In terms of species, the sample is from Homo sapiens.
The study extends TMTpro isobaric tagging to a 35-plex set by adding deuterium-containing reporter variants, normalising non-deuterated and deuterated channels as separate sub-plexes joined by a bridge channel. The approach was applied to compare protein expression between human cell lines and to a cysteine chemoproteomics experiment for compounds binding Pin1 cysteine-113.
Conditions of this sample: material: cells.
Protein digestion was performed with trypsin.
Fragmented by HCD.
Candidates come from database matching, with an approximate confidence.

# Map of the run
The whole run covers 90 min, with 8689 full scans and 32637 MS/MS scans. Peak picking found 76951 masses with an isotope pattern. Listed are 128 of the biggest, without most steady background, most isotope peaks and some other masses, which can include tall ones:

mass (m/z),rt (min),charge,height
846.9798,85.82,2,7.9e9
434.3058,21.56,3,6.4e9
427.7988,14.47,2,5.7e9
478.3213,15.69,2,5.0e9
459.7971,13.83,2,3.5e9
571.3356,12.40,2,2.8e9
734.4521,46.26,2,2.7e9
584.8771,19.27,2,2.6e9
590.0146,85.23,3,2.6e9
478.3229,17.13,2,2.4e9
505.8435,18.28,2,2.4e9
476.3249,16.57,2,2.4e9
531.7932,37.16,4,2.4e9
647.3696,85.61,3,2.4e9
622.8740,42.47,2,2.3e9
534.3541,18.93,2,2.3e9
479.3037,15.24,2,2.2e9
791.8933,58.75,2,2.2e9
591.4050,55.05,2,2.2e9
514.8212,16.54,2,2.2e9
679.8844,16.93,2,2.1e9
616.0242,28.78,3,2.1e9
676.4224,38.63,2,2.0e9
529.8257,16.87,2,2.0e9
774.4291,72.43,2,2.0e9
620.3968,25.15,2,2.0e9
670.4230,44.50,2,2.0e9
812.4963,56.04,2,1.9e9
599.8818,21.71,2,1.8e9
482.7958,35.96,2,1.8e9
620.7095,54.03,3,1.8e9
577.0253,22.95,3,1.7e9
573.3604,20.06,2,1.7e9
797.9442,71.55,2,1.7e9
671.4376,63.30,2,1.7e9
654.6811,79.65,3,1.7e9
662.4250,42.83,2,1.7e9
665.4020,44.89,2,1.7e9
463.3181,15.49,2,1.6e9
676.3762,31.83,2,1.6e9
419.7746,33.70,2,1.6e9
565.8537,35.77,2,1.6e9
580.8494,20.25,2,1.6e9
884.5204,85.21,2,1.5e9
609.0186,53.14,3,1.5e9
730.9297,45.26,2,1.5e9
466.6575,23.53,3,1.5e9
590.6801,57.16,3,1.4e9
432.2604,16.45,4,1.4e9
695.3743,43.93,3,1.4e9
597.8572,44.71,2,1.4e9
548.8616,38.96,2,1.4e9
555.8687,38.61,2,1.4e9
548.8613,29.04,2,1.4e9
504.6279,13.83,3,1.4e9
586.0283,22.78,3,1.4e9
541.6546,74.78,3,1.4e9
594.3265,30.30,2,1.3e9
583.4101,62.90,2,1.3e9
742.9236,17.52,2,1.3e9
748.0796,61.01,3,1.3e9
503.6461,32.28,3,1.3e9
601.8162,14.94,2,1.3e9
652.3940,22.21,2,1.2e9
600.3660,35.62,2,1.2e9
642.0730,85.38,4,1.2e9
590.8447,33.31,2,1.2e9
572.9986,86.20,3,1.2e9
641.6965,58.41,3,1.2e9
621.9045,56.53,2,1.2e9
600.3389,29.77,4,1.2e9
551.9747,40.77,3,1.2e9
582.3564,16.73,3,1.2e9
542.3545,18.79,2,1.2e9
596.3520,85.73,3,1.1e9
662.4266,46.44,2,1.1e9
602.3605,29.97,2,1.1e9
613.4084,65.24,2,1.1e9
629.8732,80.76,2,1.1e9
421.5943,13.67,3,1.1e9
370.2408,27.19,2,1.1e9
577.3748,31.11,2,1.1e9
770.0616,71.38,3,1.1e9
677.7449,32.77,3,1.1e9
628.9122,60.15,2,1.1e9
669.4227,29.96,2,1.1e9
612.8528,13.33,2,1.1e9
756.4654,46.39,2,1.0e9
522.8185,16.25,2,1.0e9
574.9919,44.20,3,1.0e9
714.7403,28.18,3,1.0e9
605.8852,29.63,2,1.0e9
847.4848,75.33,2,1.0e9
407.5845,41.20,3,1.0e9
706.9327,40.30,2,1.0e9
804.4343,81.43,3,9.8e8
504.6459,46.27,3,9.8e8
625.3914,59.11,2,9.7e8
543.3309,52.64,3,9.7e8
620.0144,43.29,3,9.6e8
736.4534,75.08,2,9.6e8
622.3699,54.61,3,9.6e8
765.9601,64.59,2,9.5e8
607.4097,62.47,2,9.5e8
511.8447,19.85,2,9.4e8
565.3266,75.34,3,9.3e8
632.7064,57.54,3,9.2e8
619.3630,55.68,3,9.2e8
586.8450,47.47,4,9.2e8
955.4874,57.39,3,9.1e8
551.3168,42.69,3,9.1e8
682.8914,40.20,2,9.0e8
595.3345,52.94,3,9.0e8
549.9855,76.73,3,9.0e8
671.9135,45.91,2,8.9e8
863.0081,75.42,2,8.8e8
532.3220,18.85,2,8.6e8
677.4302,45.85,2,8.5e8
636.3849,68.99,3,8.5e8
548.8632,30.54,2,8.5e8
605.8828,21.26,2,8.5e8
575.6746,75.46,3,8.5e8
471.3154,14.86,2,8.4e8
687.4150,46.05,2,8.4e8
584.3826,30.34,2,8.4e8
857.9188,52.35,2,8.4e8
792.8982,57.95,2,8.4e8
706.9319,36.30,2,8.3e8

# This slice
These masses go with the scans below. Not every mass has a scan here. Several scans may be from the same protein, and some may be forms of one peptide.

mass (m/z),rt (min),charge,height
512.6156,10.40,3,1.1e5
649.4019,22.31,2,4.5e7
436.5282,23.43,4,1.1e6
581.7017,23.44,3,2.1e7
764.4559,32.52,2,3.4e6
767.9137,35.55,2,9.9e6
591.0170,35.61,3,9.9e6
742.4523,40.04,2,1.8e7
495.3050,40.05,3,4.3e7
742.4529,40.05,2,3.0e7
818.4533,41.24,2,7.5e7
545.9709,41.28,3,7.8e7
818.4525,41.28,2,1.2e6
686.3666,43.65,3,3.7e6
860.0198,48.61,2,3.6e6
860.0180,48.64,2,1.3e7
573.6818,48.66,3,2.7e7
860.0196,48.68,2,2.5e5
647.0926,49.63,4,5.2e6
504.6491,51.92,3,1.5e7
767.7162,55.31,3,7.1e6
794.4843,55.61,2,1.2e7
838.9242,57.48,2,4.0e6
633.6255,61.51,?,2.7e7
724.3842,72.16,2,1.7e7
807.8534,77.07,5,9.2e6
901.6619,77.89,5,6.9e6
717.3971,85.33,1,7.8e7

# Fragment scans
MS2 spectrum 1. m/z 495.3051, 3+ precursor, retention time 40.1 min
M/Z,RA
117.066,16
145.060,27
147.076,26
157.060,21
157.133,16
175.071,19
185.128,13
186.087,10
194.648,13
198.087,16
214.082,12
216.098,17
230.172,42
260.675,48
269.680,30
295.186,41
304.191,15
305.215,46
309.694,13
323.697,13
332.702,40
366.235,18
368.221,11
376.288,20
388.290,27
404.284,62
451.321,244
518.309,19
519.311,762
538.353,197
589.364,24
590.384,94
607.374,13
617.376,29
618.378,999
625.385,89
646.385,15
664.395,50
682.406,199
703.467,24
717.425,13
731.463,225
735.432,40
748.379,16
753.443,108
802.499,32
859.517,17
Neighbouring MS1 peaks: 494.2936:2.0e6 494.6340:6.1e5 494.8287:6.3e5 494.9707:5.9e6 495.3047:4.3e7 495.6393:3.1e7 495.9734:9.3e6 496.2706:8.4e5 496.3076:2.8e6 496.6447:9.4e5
Potential peptides:
- (+304.21)-VDVIAGSSK(+304.21) (99%)
From: Bromodomain-containing protein 4 (BRD4, O60885)
Fragment annotation: {"618.378": "b3", "519.311": "b2", "451.321": "y1", "731.463": "b4", "682.406": "y4", "538.353": "y2", "753.443": "y5", "590.384": "a3", "625.385": "y3", "404.284": "b1", "664.395": "y4-H2O", "260.675": "y2-H2O(2+)", "305.215": "intact tag", "735.432": "y5-H2O", "332.702": "y4-H2O(2+)", "802.499": "b5", "269.680": "y2(2+)", "145.060": "internal GS", "147.076": "internal SS-CO", "703.467": "a4", "157.060": "internal SS-H2O", "376.288": "a1", "175.071": "internal SS", "216.098": "internal AGS", "859.517": "b6", "198.087": "internal AGS-H2O", "117.066": "internal GS-CO", "157.133": "internal IA-CO", "304.191": "y3-H2O(2+)", "185.128": "internal IA", "607.374": "y3-H2O", "368.221": "y5-H2O(2+)"}

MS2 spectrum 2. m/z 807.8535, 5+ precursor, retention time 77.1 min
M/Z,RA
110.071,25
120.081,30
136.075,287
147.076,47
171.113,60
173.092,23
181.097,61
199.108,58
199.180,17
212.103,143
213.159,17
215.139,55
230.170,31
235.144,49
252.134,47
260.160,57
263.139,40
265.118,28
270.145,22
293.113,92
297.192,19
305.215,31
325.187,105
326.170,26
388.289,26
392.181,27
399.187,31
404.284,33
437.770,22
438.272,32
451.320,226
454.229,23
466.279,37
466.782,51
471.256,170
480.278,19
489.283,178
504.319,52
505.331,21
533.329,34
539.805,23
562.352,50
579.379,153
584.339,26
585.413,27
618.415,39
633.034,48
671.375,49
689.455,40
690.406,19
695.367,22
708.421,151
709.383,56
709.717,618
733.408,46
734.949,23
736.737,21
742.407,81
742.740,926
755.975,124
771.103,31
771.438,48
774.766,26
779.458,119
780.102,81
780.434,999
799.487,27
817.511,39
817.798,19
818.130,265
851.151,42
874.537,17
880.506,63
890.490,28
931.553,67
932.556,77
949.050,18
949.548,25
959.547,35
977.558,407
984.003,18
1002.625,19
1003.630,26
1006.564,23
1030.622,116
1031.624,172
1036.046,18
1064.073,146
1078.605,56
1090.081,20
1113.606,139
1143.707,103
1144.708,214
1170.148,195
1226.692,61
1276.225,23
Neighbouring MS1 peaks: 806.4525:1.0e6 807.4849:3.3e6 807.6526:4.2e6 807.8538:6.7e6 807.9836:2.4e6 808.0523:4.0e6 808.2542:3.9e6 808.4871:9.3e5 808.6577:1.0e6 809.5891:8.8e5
Potential peptides:
- (+304.21)-K(+304.21)K(+304.21)PEDSPSDDDVLIVYELTPTAEQK(+304.21) with an M+1 precursor (99%)
From: E3 SUMO-protein ligase RanBP2 (RANBP2, P49792)
Fragment annotation: {"780.434": "b13(3+)", "742.740": "b12(3+)", "709.717": "b11(3+)", "977.558": "y6", "136.075": "imm. Y", "818.130": "b14(3+)", "451.320": "y1", "1170.148": "b13(2+)", "489.283": "y6(2+)", "579.379": "y2", "708.421": "y3", "1064.073": "b11(2+)", "1113.606": "b12(2+)", "755.975": "b5(2+)", "779.458": "y4", "293.113": "internal YE", "742.407": "y10(2+)", "880.506": "y5", "181.097": "internal TP-H2O", "1226.692": "b14(2+)", "171.113": "internal TP-CO", "199.108": "internal TP", "1078.605": "y7", "215.139": "internal LT", "504.319": "b5(3+)", "562.352": "y2-NH3", "235.144": "internal VY-CO", "671.375": "b10(3+)", "633.034": "b9(3+)", "252.134": "internal PTA-H2O", "851.151": "b15(3+)", "689.455": "b4-H2O(2+)", "263.139": "internal VY", "959.547": "y6-H2O", "533.329": "b6(3+)", "399.187": "internal PTAE", "305.215": "intact tag", "265.118": "internal YE-CO", "585.413": "b2(2+)", "799.487": "b6(2+)", "392.181": "internal VYE", "949.548": "b9(2+) M+1", "1276.225": "b15(2+)", "1006.564": "b10(2+)", "539.805": "y7(2+)", "173.092": "internal TA", "270.145": "internal PTA", "480.278": "y6-H2O(2+)", "690.406": "y3-H2O", "949.050": "b9(2+)", "213.159": "internal VL"}

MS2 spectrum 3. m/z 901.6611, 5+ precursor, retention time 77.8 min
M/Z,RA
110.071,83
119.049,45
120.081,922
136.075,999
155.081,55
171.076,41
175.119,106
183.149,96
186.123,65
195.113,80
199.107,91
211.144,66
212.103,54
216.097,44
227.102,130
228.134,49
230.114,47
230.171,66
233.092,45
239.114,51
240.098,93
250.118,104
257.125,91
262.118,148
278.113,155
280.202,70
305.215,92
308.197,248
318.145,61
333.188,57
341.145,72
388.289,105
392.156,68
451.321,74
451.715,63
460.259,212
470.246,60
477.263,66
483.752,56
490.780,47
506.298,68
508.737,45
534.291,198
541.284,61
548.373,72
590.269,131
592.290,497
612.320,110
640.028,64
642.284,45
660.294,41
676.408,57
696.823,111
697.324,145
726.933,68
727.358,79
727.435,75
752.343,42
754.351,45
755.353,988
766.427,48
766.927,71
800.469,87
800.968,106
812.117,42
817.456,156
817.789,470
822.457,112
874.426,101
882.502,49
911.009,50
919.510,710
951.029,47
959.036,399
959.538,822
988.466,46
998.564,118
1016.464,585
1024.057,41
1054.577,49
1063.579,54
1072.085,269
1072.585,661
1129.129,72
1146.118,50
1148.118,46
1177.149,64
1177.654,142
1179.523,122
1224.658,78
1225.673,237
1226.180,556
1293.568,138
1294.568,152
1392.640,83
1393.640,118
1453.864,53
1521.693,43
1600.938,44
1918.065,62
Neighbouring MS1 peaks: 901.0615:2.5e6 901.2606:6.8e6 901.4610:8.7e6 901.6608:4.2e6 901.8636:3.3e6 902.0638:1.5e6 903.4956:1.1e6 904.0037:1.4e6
Potential peptides:
- (+304.21)-GDDYFNYNVQQTSTNPPLPEPGYFTK(+304.21)PPIAAHASR with an M+3 precursor (70%)
- (+304.21)-GDDYFNYNVQQTSTN(+0.98)PPLPEPGYFTK(+304.21)PPIAAHASR with an M+2 precursor (10%)
- (+304.21)-GDDYFNYNVQ(+0.98)QTSTNPPLPEPGYFTK(+304.21)PPIAAHASR with an M+2 precursor (10%)
The 1 Da shift has two readings: isotope or deamidation.
From: E3 SUMO-protein ligase RanBP2 (RANBP2, P49792)
Fragment annotation under the best match: {"136.075": "imm. Y", "755.353": "b4", "120.081": "imm. F", "959.538": "y15(2+) M+1", "919.510": "y9", "1072.585": "y17(2+) M+1", "1016.464": "b6", "1226.180": "y20(2+) M+1", "592.290": "b3", "817.789": "y20(3+) M+1", "959.036": "y15(2+)", "1072.085": "y17(2+)", "308.197": "internal PPL", "1225.673": "y20(2+)", "460.259": "y9(2+)", "534.291": "internal PPLPE", "817.456": "y20(3+)", "278.113": "internal NY", "1294.568": "b8 M+1", "262.118": "internal FN", "1177.654": "y19(2+) M+1", "1293.568": "b8", "227.102": "internal PE", "1179.523": "b7", "998.564": "internal PGYFTK(+304.21)", "1393.640": "b9 M+1", "822.457": "y8", "612.320": "y6", "800.968": "y12(2+) M+1", "175.119": "y1", "250.118": "internal NY-CO", "183.149": "internal PL-CO", "305.215": "intact tag", "199.107": "internal PE-CO", "257.125": "internal QQ", "800.469": "y12(2+)", "110.071": "imm. H", "1392.640": "b9", "195.113": "internal PP", "727.358": "a4", "727.435": "y11(2+) M+1", "726.933": "y11(2+)", "392.156": "internal NYN", "211.144": "internal PL", "477.263": "b2", "1177.149": "y19(2+)", "541.284": "y5", "318.145": "internal PGY", "470.246": "y4", "676.408": "y10(2+)", "333.188": "y3", "155.081": "internal PG", "1063.579": "y17-NH3(2+)", "212.103": "internal NP", "228.134": "internal VQ", "230.114": "internal QT", "988.466": "a6", "216.097": "internal TN"}

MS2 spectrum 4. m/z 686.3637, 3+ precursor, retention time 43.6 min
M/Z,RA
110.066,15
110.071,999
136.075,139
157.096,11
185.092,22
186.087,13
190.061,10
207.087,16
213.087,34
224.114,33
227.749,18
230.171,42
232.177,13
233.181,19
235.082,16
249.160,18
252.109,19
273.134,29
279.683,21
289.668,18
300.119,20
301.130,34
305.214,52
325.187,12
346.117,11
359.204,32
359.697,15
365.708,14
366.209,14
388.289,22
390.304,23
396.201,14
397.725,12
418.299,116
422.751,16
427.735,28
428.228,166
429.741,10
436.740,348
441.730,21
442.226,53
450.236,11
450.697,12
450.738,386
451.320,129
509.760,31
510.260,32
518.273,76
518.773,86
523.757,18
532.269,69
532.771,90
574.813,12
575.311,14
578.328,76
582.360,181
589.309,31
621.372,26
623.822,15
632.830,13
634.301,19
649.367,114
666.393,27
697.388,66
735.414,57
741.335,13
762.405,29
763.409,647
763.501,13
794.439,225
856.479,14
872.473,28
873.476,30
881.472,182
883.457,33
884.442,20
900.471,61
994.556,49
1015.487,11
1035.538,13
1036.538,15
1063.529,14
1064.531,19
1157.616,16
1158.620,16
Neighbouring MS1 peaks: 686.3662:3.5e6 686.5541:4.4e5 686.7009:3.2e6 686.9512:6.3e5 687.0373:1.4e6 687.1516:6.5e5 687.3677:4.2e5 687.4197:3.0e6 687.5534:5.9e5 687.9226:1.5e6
Potential peptides:
- (+304.21)-IC(+57.02)ANHYISPDMK(+304.21) (99%)
From: E3 SUMO-protein ligase RanBP2 (RANBP2, P49792)
Fragment annotation: {"110.071": "imm. H", "763.409": "b4", "450.738": "b5(2+)", "794.439": "y4", "881.472": "y5", "582.360": "y2", "136.075": "imm. Y", "451.320": "y1", "418.299": "b1", "649.367": "b3", "532.771": "b6(2+) M+1", "578.328": "b2", "532.269": "b6(2+)", "697.388": "y3", "900.471": "b5", "735.414": "a4", "442.226": "b5-NH3(2+)", "305.214": "intact tag", "994.556": "y6", "301.130": "internal HY", "213.087": "internal PD", "224.114": "internal NH-CO", "873.476": "a5 M+1", "273.134": "internal HY-CO", "872.473": "a5", "621.372": "a3", "390.304": "a1", "185.092": "internal SP", "441.730": "b5-H2O(2+)", "300.119": "internal SPD", "252.109": "internal NH", "523.757": "b6-NH3(2+)", "1158.620": "y7 M+1", "1157.616": "y7", "1036.538": "a6 M+1", "1063.529": "b6", "186.087": "internal AN", "1035.538": "a6", "397.725": "y4(2+)", "157.096": "internal SP-CO", "346.117": "internal C(+57.02)AN"}

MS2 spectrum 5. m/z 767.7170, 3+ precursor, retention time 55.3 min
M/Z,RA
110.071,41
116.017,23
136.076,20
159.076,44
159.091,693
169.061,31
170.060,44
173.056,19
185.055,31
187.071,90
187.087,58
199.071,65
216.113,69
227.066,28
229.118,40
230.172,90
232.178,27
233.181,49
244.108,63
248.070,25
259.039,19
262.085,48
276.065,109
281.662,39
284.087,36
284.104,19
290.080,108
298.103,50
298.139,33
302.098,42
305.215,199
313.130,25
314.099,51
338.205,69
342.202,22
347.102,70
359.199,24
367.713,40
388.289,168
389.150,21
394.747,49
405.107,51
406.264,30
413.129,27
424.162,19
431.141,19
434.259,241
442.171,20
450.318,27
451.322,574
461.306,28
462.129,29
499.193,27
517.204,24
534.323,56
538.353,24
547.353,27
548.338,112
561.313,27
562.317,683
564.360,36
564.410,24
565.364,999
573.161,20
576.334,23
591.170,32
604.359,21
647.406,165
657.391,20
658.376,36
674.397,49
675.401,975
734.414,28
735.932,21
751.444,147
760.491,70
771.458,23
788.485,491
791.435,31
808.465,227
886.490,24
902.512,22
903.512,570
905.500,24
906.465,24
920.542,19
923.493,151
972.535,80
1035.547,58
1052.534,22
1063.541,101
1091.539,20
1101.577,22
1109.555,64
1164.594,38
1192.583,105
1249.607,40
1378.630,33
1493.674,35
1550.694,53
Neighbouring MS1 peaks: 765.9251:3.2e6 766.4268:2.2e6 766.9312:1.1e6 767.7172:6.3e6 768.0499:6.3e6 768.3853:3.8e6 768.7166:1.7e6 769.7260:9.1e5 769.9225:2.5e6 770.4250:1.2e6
Potential peptides:
- (+304.21)-EQLLDC(+57.02)EGEDGWNK(+304.21) (99%)
From: E3 SUMO-protein ligase RanBP2 (RANBP2, P49792) (or a close relative)
Fragment annotation: {"565.364": "y2", "675.401": "b3", "159.091": "imm. W", "562.317": "b2", "451.322": "y1", "903.512": "b5", "788.485": "b4", "434.259": "b1", "808.465": "y4", "305.215": "intact tag", "647.406": "a3", "923.493": "y5", "751.444": "y3", "548.338": "y2-NH3", "276.065": "internal DC(+57.02)", "290.080": "internal C(+57.02)E", "1192.583": "b7", "1063.541": "b6", "187.071": "internal EG", "347.102": "internal C(+57.02)EG", "760.491": "a4", "216.113": "internal GW-CO", "1109.555": "y7", "244.108": "internal GW", "1035.547": "a6", "534.323": "a2", "1550.694": "b11", "405.107": "internal DC(+57.02)E", "262.085": "internal C(+57.02)E-CO", "159.076": "internal EG-CO", "302.098": "internal GED", "1249.607": "b8", "367.713": "y3-NH3(2+)", "229.118": "internal LD", "1164.594": "a7", "658.376": "b3-NH3", "284.087": "internal GED-H2O", "1493.674": "b10", "169.061": "internal EG-H2O", "791.435": "y4-NH3", "406.264": "a1", "462.129": "internal DC(+57.02)EG", "734.414": "y3-NH3", "547.353": "y2-H2O", "248.070": "internal DC(+57.02)-CO", "906.465": "y5-NH3", "886.490": "b5-NH3", "771.458": "b4-NH3", "1052.534": "y6", "342.202": "internal LLD", "389.150": "internal LDC(+57.02)", "1091.539": "y7-H2O", "657.391": "b3-H2O", "431.141": "internal EGED", "173.056": "internal DG"}

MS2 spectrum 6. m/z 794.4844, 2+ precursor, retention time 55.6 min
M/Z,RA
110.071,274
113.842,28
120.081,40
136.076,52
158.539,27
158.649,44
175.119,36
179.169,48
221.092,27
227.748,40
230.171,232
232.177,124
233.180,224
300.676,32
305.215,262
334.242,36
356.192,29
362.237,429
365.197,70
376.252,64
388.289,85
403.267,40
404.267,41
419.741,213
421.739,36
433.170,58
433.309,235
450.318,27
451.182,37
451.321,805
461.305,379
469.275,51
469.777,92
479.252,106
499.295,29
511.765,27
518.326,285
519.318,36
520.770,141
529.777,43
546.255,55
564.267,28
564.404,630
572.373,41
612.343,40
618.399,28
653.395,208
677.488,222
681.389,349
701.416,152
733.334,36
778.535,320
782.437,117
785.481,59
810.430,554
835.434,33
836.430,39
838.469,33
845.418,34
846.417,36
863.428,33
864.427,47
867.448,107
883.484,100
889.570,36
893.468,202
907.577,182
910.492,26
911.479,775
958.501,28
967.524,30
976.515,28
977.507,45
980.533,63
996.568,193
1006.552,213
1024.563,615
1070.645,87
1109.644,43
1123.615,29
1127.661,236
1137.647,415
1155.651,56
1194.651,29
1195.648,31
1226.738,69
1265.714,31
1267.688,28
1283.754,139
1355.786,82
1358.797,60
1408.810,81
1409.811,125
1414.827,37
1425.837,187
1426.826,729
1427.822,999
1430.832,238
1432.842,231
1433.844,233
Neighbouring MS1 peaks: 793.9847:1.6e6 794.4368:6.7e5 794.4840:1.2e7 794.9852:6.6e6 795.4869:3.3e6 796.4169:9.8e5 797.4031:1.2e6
Potential peptides:
- (+304.21)-GVGYETILK(+304.21) (99%)
From: G-protein coupled receptor family C group 5 member C (GPRC5C, Q9NQ84)
Fragment annotation: {"451.321": "y1", "911.479": "b6", "564.404": "y2", "1024.563": "b7", "810.430": "b5", "362.237": "b1", "1137.647": "b8", "461.305": "b2", "681.389": "b4", "778.535": "y4", "518.326": "b3", "305.215": "intact tag", "1127.661": "y7", "433.309": "a2", "677.488": "y3", "1006.552": "b7-H2O", "653.395": "a4", "893.468": "b6-H2O", "996.568": "a7", "907.577": "y5", "782.437": "a5", "883.484": "a6", "1070.645": "y6", "1226.738": "y8", "785.481": "precursor-H2O(2+)", "136.076": "imm. Y", "1109.644": "y7-H2O", "451.182": "internal GYET", "889.570": "y5-H2O", "334.242": "a1", "221.092": "internal GY"}

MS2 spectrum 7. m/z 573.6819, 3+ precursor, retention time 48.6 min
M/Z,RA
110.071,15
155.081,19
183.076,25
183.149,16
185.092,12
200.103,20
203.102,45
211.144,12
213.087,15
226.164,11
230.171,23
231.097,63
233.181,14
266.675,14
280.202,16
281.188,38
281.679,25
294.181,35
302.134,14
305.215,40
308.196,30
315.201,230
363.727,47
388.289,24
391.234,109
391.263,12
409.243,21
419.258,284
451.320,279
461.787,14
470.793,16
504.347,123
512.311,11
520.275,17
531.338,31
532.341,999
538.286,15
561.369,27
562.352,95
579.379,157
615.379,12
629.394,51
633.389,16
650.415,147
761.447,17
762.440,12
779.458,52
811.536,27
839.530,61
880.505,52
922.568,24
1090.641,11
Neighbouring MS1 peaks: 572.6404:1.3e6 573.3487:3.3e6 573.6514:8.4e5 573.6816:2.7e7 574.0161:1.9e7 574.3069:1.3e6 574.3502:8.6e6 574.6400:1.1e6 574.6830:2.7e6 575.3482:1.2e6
Potential peptides:
- (+304.21)-NLPPLTEAQK(+304.21) (99%)
From: COP9 signalosome complex subunit 7a (COPS7A, Q9UBW8)
Fragment annotation: {"532.341": "b2", "419.258": "b1", "451.320": "y1", "579.379": "y2", "650.415": "y3", "504.347": "a2", "562.352": "y2-NH3", "231.097": "internal TE", "839.530": "b5", "880.505": "y5", "779.458": "y4", "629.394": "b3", "203.102": "internal TE-CO", "305.215": "intact tag", "308.196": "internal LPP", "811.536": "a5", "561.369": "y2-H2O", "281.679": "y2-NH3(2+)", "922.568": "b6-H2O", "409.243": "internal PPLT", "200.103": "internal AQ", "761.447": "y4-H2O", "183.149": "internal LP-CO", "633.389": "y3-NH3", "538.286": "internal PPLTE", "213.087": "internal TE-H2O", "302.134": "internal TEA", "391.263": "a1", "211.144": "internal LP", "1090.641": "y7", "226.164": "y1(2+)"}

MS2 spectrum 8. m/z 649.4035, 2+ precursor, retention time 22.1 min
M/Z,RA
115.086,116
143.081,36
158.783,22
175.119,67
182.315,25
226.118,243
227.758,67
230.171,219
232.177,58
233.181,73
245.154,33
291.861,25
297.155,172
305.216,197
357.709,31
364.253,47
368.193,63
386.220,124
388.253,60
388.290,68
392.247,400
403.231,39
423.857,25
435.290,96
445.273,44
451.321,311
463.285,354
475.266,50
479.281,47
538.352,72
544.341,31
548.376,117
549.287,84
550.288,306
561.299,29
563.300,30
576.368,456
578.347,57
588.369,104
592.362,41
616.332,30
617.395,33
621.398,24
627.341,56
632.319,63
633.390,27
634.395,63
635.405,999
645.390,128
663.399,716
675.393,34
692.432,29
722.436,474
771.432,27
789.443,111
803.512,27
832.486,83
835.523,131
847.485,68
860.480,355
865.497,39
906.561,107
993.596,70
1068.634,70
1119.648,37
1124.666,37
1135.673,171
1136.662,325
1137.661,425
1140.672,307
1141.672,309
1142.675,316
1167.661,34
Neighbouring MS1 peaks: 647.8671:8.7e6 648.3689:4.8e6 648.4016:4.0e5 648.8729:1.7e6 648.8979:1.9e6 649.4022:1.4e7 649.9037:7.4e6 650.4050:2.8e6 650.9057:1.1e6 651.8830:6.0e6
Potential peptides:
- (+304.21)-SALSPSK(+304.21) (99%)
From: E3 SUMO-protein ligase RanBP2 (RANBP2, P49792) (or a close relative)
Fragment annotation: {"635.405": "y3", "663.399": "b4", "722.436": "y4", "576.368": "b3", "392.247": "b1", "463.285": "b2", "451.321": "y1", "305.216": "intact tag", "835.523": "y5", "645.390": "b4-H2O", "548.376": "a3", "906.561": "y6", "435.290": "a2", "538.352": "y2", "847.485": "b6", "364.253": "a1", "445.273": "b2-H2O", "617.395": "y3-H2O"}

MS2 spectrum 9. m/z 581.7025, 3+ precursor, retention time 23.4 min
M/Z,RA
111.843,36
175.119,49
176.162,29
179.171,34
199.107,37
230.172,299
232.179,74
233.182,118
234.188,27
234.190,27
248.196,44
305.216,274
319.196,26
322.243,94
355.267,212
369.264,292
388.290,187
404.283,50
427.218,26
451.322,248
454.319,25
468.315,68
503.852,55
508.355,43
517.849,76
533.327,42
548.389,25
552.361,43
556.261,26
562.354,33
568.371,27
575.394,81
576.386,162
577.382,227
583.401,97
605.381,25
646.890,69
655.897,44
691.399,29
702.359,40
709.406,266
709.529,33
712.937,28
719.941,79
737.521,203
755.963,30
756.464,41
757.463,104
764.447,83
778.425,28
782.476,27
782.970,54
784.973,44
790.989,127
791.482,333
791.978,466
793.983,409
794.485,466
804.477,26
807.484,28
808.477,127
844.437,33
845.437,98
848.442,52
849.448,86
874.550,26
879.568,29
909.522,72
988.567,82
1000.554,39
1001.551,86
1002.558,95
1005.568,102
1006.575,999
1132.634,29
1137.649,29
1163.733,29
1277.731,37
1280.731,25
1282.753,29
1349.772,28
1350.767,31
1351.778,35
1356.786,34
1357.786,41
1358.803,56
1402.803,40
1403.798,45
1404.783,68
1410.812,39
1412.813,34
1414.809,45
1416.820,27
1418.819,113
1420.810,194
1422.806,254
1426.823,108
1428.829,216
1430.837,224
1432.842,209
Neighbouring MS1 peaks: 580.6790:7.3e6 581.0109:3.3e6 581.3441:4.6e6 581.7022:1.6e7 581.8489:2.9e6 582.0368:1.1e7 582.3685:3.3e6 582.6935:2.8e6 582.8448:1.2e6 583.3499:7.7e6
Potential peptides:
- (+304.21)-K(+304.21)PTVEEK(+304.21) (99%)
From: E3 SUMO-protein ligase RanBP2 (RANBP2, P49792)
Fragment annotation: {"1006.575": "y6", "369.264": "b1(2+)", "305.216": "intact tag", "709.406": "y3", "451.322": "y1", "737.521": "b1", "808.477": "y4", "988.567": "y6-H2O", "517.849": "b4(2+)", "909.522": "y5", "646.890": "b6(2+)", "468.315": "b3(2+)", "562.354": "y2-H2O", "709.529": "a1", "1163.733": "b5", "691.399": "y3-H2O", "556.261": "internal PTVEE", "427.218": "internal PTVE"}

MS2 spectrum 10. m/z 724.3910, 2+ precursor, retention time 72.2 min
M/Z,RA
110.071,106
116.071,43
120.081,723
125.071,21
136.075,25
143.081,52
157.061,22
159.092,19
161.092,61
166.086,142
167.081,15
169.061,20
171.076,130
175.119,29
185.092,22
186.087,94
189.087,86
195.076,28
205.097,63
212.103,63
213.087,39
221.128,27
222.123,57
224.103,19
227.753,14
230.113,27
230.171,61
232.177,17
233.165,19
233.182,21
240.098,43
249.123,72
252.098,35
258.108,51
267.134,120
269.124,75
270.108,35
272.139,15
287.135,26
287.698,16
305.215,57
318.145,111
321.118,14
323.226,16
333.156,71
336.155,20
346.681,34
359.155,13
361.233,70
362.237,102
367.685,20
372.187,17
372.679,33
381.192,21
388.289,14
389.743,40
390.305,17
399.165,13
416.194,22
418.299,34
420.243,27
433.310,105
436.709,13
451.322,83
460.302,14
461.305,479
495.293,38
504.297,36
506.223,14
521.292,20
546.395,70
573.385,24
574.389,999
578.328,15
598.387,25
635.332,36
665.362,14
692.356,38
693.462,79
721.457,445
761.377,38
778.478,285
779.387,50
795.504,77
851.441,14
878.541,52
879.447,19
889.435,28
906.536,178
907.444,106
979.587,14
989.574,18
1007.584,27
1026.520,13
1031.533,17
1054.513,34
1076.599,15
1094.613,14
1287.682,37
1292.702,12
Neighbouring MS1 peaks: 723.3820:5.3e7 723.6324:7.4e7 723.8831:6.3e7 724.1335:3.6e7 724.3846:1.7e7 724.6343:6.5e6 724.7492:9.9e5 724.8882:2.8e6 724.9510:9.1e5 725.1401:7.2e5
Potential peptides:
- (+304.21)-GVIFGQTSSTF (99%)
From: E3 SUMO-protein ligase RanBP2 (RANBP2, P49792) (or a close relative)
Fragment annotation: {"574.389": "b3", "120.081": "imm. F", "461.305": "b2", "721.457": "b4", "778.478": "b5", "906.536": "b6", "166.086": "y1", "171.076": "internal TS-H2O", "267.134": "y2", "433.310": "a2", "362.237": "b1", "186.087": "internal GQ", "189.087": "internal TS", "693.462": "a4", "269.124": "internal GQT-H2O", "249.123": "y2-H2O", "333.156": "internal FGQ", "546.395": "a3", "205.097": "internal FG", "212.103": "internal QT-H2O", "161.092": "internal TS-CO", "305.215": "intact tag", "878.541": "a6", "1007.584": "b7", "230.113": "internal QT", "287.135": "internal GQT", "336.155": "y3-H2O", "989.574": "b7-H2O", "1076.599": "b8-H2O", "979.587": "a7", "1094.613": "b8"}

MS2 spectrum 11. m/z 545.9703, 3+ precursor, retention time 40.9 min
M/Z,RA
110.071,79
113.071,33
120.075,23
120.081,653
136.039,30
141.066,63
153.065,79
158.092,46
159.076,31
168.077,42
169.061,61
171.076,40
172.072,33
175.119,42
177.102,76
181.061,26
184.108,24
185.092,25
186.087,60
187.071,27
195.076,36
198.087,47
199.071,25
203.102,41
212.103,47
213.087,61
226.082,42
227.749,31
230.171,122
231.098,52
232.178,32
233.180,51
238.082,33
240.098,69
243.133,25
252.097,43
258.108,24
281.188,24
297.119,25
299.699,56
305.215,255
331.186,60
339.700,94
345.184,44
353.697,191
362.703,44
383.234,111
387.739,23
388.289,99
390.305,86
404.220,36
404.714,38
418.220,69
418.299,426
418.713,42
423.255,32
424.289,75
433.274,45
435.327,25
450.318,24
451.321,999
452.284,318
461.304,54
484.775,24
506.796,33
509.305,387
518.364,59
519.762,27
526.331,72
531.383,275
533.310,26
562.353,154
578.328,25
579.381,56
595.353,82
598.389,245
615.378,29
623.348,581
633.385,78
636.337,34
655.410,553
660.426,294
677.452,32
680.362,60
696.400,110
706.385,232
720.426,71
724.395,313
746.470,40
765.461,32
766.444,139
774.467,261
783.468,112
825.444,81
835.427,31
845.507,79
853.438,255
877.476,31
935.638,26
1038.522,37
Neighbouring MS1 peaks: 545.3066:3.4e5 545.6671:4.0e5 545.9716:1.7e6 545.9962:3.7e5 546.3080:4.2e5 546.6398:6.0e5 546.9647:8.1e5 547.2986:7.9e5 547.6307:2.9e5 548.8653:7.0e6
Potential peptides:
- (+304.21)-FGNTEQGFK(+304.21) (99%)
From: E3 SUMO-protein ligase RanBP2 (RANBP2, P49792)
Fragment annotation: {"451.321": "y1", "120.081": "imm. F", "623.348": "b3", "655.410": "y3", "509.305": "b2", "452.284": "b1", "724.395": "b4", "305.215": "intact tag", "853.438": "b5", "598.389": "y2", "706.385": "b4-H2O", "766.444": "y4-NH3", "783.468": "y4", "696.400": "a4", "595.353": "a3", "825.444": "a5", "424.289": "a1", "240.098": "internal EQ-H2O", "213.087": "internal TE-H2O", "186.087": "internal QG", "299.699": "y2(2+)", "231.098": "internal TE", "158.092": "internal QG-CO", "203.102": "internal TE-CO", "1038.522": "b7", "172.072": "internal GN", "765.461": "y4-H2O", "835.427": "b5-H2O", "258.108": "internal EQ"}

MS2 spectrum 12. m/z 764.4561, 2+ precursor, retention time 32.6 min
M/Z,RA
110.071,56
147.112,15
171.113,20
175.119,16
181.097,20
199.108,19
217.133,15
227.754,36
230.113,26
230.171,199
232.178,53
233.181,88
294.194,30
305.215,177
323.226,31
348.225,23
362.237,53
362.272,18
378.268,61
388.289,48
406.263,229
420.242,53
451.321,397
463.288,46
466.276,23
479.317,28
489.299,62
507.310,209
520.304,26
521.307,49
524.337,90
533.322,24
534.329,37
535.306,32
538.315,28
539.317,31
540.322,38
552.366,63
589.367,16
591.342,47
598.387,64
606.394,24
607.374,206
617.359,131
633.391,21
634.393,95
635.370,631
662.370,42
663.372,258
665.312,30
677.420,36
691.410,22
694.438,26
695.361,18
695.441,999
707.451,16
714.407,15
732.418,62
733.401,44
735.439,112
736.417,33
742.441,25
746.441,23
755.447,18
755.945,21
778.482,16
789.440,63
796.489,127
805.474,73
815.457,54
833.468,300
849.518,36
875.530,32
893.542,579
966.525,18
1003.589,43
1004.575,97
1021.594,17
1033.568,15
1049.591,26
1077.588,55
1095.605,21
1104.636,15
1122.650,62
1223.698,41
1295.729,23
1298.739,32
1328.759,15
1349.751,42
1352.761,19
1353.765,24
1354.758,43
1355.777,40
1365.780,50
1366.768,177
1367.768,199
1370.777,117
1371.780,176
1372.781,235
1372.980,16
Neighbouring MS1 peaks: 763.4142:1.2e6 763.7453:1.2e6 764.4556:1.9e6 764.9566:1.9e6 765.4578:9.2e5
Potential peptides:
- (+304.21)-TTQPTPFK(+304.21) (99%)
From: E3 SUMO-protein ligase RanBP2 (RANBP2, P49792)
Fragment annotation: {"695.441": "y3", "635.370": "b3", "893.542": "y5", "451.321": "y1", "833.468": "b5", "406.263": "b1", "507.310": "b2", "607.374": "a3", "305.215": "intact tag", "617.359": "b3-H2O", "796.489": "y4", "1004.575": "y6-NH3", "805.474": "a5", "598.387": "y2", "732.418": "b4", "1122.650": "y7", "489.299": "b2-H2O", "378.268": "a1", "1077.588": "b7", "815.457": "b5-H2O", "1003.589": "y6-H2O", "875.530": "y5-H2O", "479.317": "a2", "1049.591": "a7", "230.113": "internal TQ", "755.945": "precursor-NH3(2+)", "181.097": "internal PT-H2O", "171.113": "internal PT-CO", "199.108": "internal PT", "755.447": "precursor-H2O(2+)", "1021.594": "y6", "778.482": "y4-H2O", "1104.636": "y7-H2O", "714.407": "b4-H2O"}

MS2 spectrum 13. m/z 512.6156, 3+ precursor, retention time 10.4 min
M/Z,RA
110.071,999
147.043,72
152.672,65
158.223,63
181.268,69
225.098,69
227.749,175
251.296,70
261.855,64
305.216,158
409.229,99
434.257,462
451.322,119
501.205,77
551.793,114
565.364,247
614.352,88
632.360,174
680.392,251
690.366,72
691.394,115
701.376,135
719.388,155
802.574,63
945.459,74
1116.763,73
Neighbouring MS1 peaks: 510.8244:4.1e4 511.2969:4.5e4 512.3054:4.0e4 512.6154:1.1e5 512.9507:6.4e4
Potential peptides:
- (+304.21)-EPTSHDNK(+304.21) (99%)
From: E3 SUMO-protein ligase RanBP2 (RANBP2, P49792)
Fragment annotation: {"110.071": "imm. H", "434.257": "b1", "680.392": "y3", "565.364": "y2", "632.360": "b3", "305.216": "intact tag", "719.388": "b4", "701.376": "b4-H2O", "451.322": "y1", "691.394": "a4", "551.793": "y7(2+)", "409.229": "y4(2+)", "614.352": "b3-H2O", "225.098": "internal SH"}

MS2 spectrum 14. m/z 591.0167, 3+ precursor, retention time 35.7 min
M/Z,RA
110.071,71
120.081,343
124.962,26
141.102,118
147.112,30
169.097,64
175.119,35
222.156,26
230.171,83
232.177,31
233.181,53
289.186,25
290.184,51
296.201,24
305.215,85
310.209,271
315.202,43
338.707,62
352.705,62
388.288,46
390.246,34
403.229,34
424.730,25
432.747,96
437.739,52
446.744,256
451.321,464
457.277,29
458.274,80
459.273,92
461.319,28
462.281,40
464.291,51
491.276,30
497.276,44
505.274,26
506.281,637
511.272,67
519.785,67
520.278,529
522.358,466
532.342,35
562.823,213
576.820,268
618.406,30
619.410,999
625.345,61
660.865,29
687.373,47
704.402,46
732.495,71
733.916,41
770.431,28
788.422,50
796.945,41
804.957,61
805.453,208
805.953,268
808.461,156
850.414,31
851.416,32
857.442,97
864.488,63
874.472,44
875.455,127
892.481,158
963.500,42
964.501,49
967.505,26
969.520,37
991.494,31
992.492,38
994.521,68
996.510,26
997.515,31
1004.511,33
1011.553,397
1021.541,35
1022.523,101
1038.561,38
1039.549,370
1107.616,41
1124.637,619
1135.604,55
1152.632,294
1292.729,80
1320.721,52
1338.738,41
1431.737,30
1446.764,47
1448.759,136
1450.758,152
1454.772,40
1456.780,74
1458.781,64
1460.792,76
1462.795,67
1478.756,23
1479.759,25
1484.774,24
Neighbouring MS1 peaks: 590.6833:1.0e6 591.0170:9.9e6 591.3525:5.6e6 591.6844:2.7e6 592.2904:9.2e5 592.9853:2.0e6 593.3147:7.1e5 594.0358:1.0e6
Potential peptides:
- (+304.21)-RNETSFLPAK(+304.21) (99%)
From: ATP-dependent DNA helicase DDX31 (DDX31, Q9H8H2)
Fragment annotation: {"619.410": "y3", "1124.637": "a7", "520.278": "b6(2+)", "522.358": "y2", "451.321": "y1", "1011.553": "a6", "1039.549": "b6", "120.081": "imm. F", "1152.632": "b7", "310.209": "y3(2+)", "576.820": "b7(2+)", "446.744": "b5(2+)", "805.453": "b4", "892.481": "b5", "875.455": "b5-NH3", "141.102": "internal PA-CO", "1022.523": "b6-NH3", "305.215": "intact tag", "1292.729": "y9-H2O", "732.495": "y4", "511.272": "b6-H2O(2+)", "169.097": "internal PA", "864.488": "a5", "352.705": "b3(2+)", "625.345": "b8(2+)", "1135.604": "b7-NH3", "1320.721": "b9", "437.739": "b5-H2O(2+)", "788.422": "b4-NH3", "687.373": "b3-NH3", "704.402": "b3", "874.472": "b5-H2O", "1021.541": "b6-H2O", "403.229": "b4(2+)", "660.865": "b9(2+)", "461.319": "b1"}

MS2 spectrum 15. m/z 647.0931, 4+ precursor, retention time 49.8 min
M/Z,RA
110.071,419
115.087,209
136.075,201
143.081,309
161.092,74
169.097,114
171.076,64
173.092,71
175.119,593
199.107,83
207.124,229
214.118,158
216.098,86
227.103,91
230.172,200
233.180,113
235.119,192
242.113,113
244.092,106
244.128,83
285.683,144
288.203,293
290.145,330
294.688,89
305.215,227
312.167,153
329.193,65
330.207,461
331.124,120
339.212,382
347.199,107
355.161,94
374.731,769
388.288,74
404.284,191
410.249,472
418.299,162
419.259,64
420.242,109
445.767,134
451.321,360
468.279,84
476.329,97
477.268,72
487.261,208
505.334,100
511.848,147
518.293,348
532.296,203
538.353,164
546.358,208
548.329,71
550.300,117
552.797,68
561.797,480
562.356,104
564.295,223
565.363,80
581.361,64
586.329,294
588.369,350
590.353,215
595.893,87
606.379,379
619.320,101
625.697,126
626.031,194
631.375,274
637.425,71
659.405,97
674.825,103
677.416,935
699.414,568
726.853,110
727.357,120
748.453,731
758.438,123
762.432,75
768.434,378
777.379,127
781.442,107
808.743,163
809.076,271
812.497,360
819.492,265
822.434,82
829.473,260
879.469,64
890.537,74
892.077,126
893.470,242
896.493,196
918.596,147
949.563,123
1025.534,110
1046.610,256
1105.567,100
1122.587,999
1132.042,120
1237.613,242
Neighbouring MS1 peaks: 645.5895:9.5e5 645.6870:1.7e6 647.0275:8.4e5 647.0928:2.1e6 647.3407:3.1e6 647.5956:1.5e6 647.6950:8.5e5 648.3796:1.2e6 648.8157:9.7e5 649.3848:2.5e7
Potential peptides:
- (+304.21)-VTTAAAAAATSQDPEQHLTELR (99%)
From: COP9 signalosome complex subunit 7a (COPS7A, Q9UBW8)
Fragment annotation: {"1122.587": "y9", "677.416": "b4", "748.453": "b5", "175.119": "y1", "561.797": "y9(2+)", "110.071": "imm. H", "606.379": "b3", "768.434": "y6", "588.369": "b3-H2O", "518.293": "y4", "288.203": "y2", "631.375": "y5", "819.492": "b6", "1237.613": "y10", "305.215": "intact tag", "896.493": "y7", "404.284": "b1", "214.118": "internal AAA", "777.379": "y13(2+)", "331.124": "internal SQD", "727.357": "y12(2+) M+1", "726.853": "y12(2+)", "1025.534": "y8", "674.825": "y11-NH3(2+)", "619.320": "y10(2+)", "505.334": "b2", "1105.567": "y9-NH3", "659.405": "b4-H2O", "355.161": "internal PEQ", "244.128": "internal TAA", "890.537": "b7", "552.797": "y9-H2O(2+)", "879.469": "y7-NH3"}

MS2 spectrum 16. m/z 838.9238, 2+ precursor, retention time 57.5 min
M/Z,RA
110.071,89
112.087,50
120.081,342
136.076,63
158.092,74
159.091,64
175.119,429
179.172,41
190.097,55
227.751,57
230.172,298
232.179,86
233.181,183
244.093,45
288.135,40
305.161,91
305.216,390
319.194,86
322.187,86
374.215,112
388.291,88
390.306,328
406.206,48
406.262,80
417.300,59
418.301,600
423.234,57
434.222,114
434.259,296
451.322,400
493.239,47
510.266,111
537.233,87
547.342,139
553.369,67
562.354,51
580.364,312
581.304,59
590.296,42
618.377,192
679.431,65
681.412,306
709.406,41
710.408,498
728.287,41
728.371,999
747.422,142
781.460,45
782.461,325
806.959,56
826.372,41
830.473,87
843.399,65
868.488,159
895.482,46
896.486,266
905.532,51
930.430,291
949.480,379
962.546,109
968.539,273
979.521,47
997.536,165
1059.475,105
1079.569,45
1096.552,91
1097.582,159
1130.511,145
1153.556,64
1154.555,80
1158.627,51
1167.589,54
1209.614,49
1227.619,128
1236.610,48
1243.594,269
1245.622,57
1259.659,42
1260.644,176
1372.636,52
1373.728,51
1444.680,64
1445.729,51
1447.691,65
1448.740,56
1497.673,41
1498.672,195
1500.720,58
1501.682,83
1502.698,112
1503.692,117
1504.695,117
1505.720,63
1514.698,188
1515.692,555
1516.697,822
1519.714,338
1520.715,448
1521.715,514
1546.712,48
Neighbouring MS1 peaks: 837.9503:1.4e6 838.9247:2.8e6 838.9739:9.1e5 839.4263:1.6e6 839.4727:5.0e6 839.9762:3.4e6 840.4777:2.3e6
Potential peptides:
- (+304.21)-ELAESDFASTFR (99%)
From: COP9 signalosome complex subunit 7a (COPS7A, Q9UBW8)
Fragment annotation: {"728.371": "y6", "175.119": "y1", "305.216": "intact tag", "949.480": "b6", "120.081": "imm. F", "434.259": "b1", "930.430": "y8", "1243.594": "y11", "618.377": "b3", "1130.511": "y10", "747.422": "b4", "547.342": "b2", "510.266": "y4", "1059.475": "y9", "305.161": "y2-NH3", "1096.552": "b7", "322.187": "y2", "406.262": "a1", "158.092": "y1-NH3", "843.399": "y7", "581.304": "y5", "423.234": "y3", "1167.589": "b8", "112.087": "imm. R-NH3", "406.206": "y3-NH3", "1236.610": "b9-H2O", "493.239": "y4-NH3", "826.372": "y7-NH3"}

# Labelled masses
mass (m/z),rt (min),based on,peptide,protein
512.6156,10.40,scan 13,(+304.21)-EPTSHDNK(+304.21),RANBP2
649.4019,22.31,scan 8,(+304.21)-SALSPSK(+304.21),RANBP2 (or a close relative)
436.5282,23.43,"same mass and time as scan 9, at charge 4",(+304.21)-K(+304.21)PTVEEK(+304.21),RANBP2
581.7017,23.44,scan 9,(+304.21)-K(+304.21)PTVEEK(+304.21),RANBP2
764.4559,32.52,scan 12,(+304.21)-TTQPTPFK(+304.21),RANBP2
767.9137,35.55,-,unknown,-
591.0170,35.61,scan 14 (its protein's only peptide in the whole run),(+304.21)-RNETSFLPAK(+304.21),DDX31 (rests on one peptide)
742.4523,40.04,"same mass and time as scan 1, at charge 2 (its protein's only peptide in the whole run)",(+304.21)-VDVIAGSSK(+304.21),BRD4 (rests on one peptide)
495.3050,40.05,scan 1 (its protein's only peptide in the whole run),(+304.21)-VDVIAGSSK(+304.21),BRD4 (rests on one peptide)
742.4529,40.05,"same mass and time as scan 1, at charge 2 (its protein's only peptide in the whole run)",(+304.21)-VDVIAGSSK(+304.21),BRD4 (rests on one peptide)
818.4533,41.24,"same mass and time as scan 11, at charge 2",(+304.21)-FGNTEQGFK(+304.21),RANBP2
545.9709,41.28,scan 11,(+304.21)-FGNTEQGFK(+304.21),RANBP2
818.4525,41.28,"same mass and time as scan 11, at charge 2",(+304.21)-FGNTEQGFK(+304.21),RANBP2
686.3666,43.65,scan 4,(+304.21)-IC(+57.02)ANHYISPDMK(+304.21),RANBP2
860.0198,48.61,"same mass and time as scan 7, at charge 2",(+304.21)-NLPPLTEAQK(+304.21),COPS7A
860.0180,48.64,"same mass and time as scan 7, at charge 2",(+304.21)-NLPPLTEAQK(+304.21),COPS7A
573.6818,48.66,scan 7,(+304.21)-NLPPLTEAQK(+304.21),COPS7A
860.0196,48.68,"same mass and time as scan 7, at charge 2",(+304.21)-NLPPLTEAQK(+304.21),COPS7A
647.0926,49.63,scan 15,(+304.21)-VTTAAAAAATSQDPEQHLTELR,COPS7A
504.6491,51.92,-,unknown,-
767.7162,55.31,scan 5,(+304.21)-EQLLDC(+57.02)EGEDGWNK(+304.21),RANBP2 (or a close relative)
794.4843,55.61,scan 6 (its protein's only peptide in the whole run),(+304.21)-GVGYETILK(+304.21),GPRC5C (rests on one peptide)
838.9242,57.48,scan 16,(+304.21)-ELAESDFASTFR,COPS7A
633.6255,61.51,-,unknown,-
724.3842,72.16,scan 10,(+304.21)-GVIFGQTSSTF,RANBP2 (or a close relative)
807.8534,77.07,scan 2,(+304.21)-K(+304.21)K(+304.21)PEDSPSDDDVLIVYELTPTAEQK(+304.21) with an M+1 precursor,RANBP2
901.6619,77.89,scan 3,(+304.21)-GDDYFNYNVQQTSTNPPLPEPGYFTK(+304.21)PPIAAHASR with an M+3 precursor (uncertain),RANBP2
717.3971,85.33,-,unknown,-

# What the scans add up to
- Scans 2, 3, 4, 5, 8, 9, 10, 11, 12 and 13: 10 peptides of E3 SUMO-protein ligase RanBP2 (RANBP2, P49792). These scans cover residues 136-149, 958-992, 1025-1032, 1242-1253, 1325-1332, 1852-1860, 1935-1945, 2273-2279, 2621-2645 and 2717-2723 of its 3224 residues. 3 of the peptides could also come from a close relative.
- Scans 7, 15 and 16: 3 peptides of COP9 signalosome complex subunit 7a (COPS7A, Q9UBW8). These scans cover residues 54-65, 84-93 and 222-243 of its 275 residues.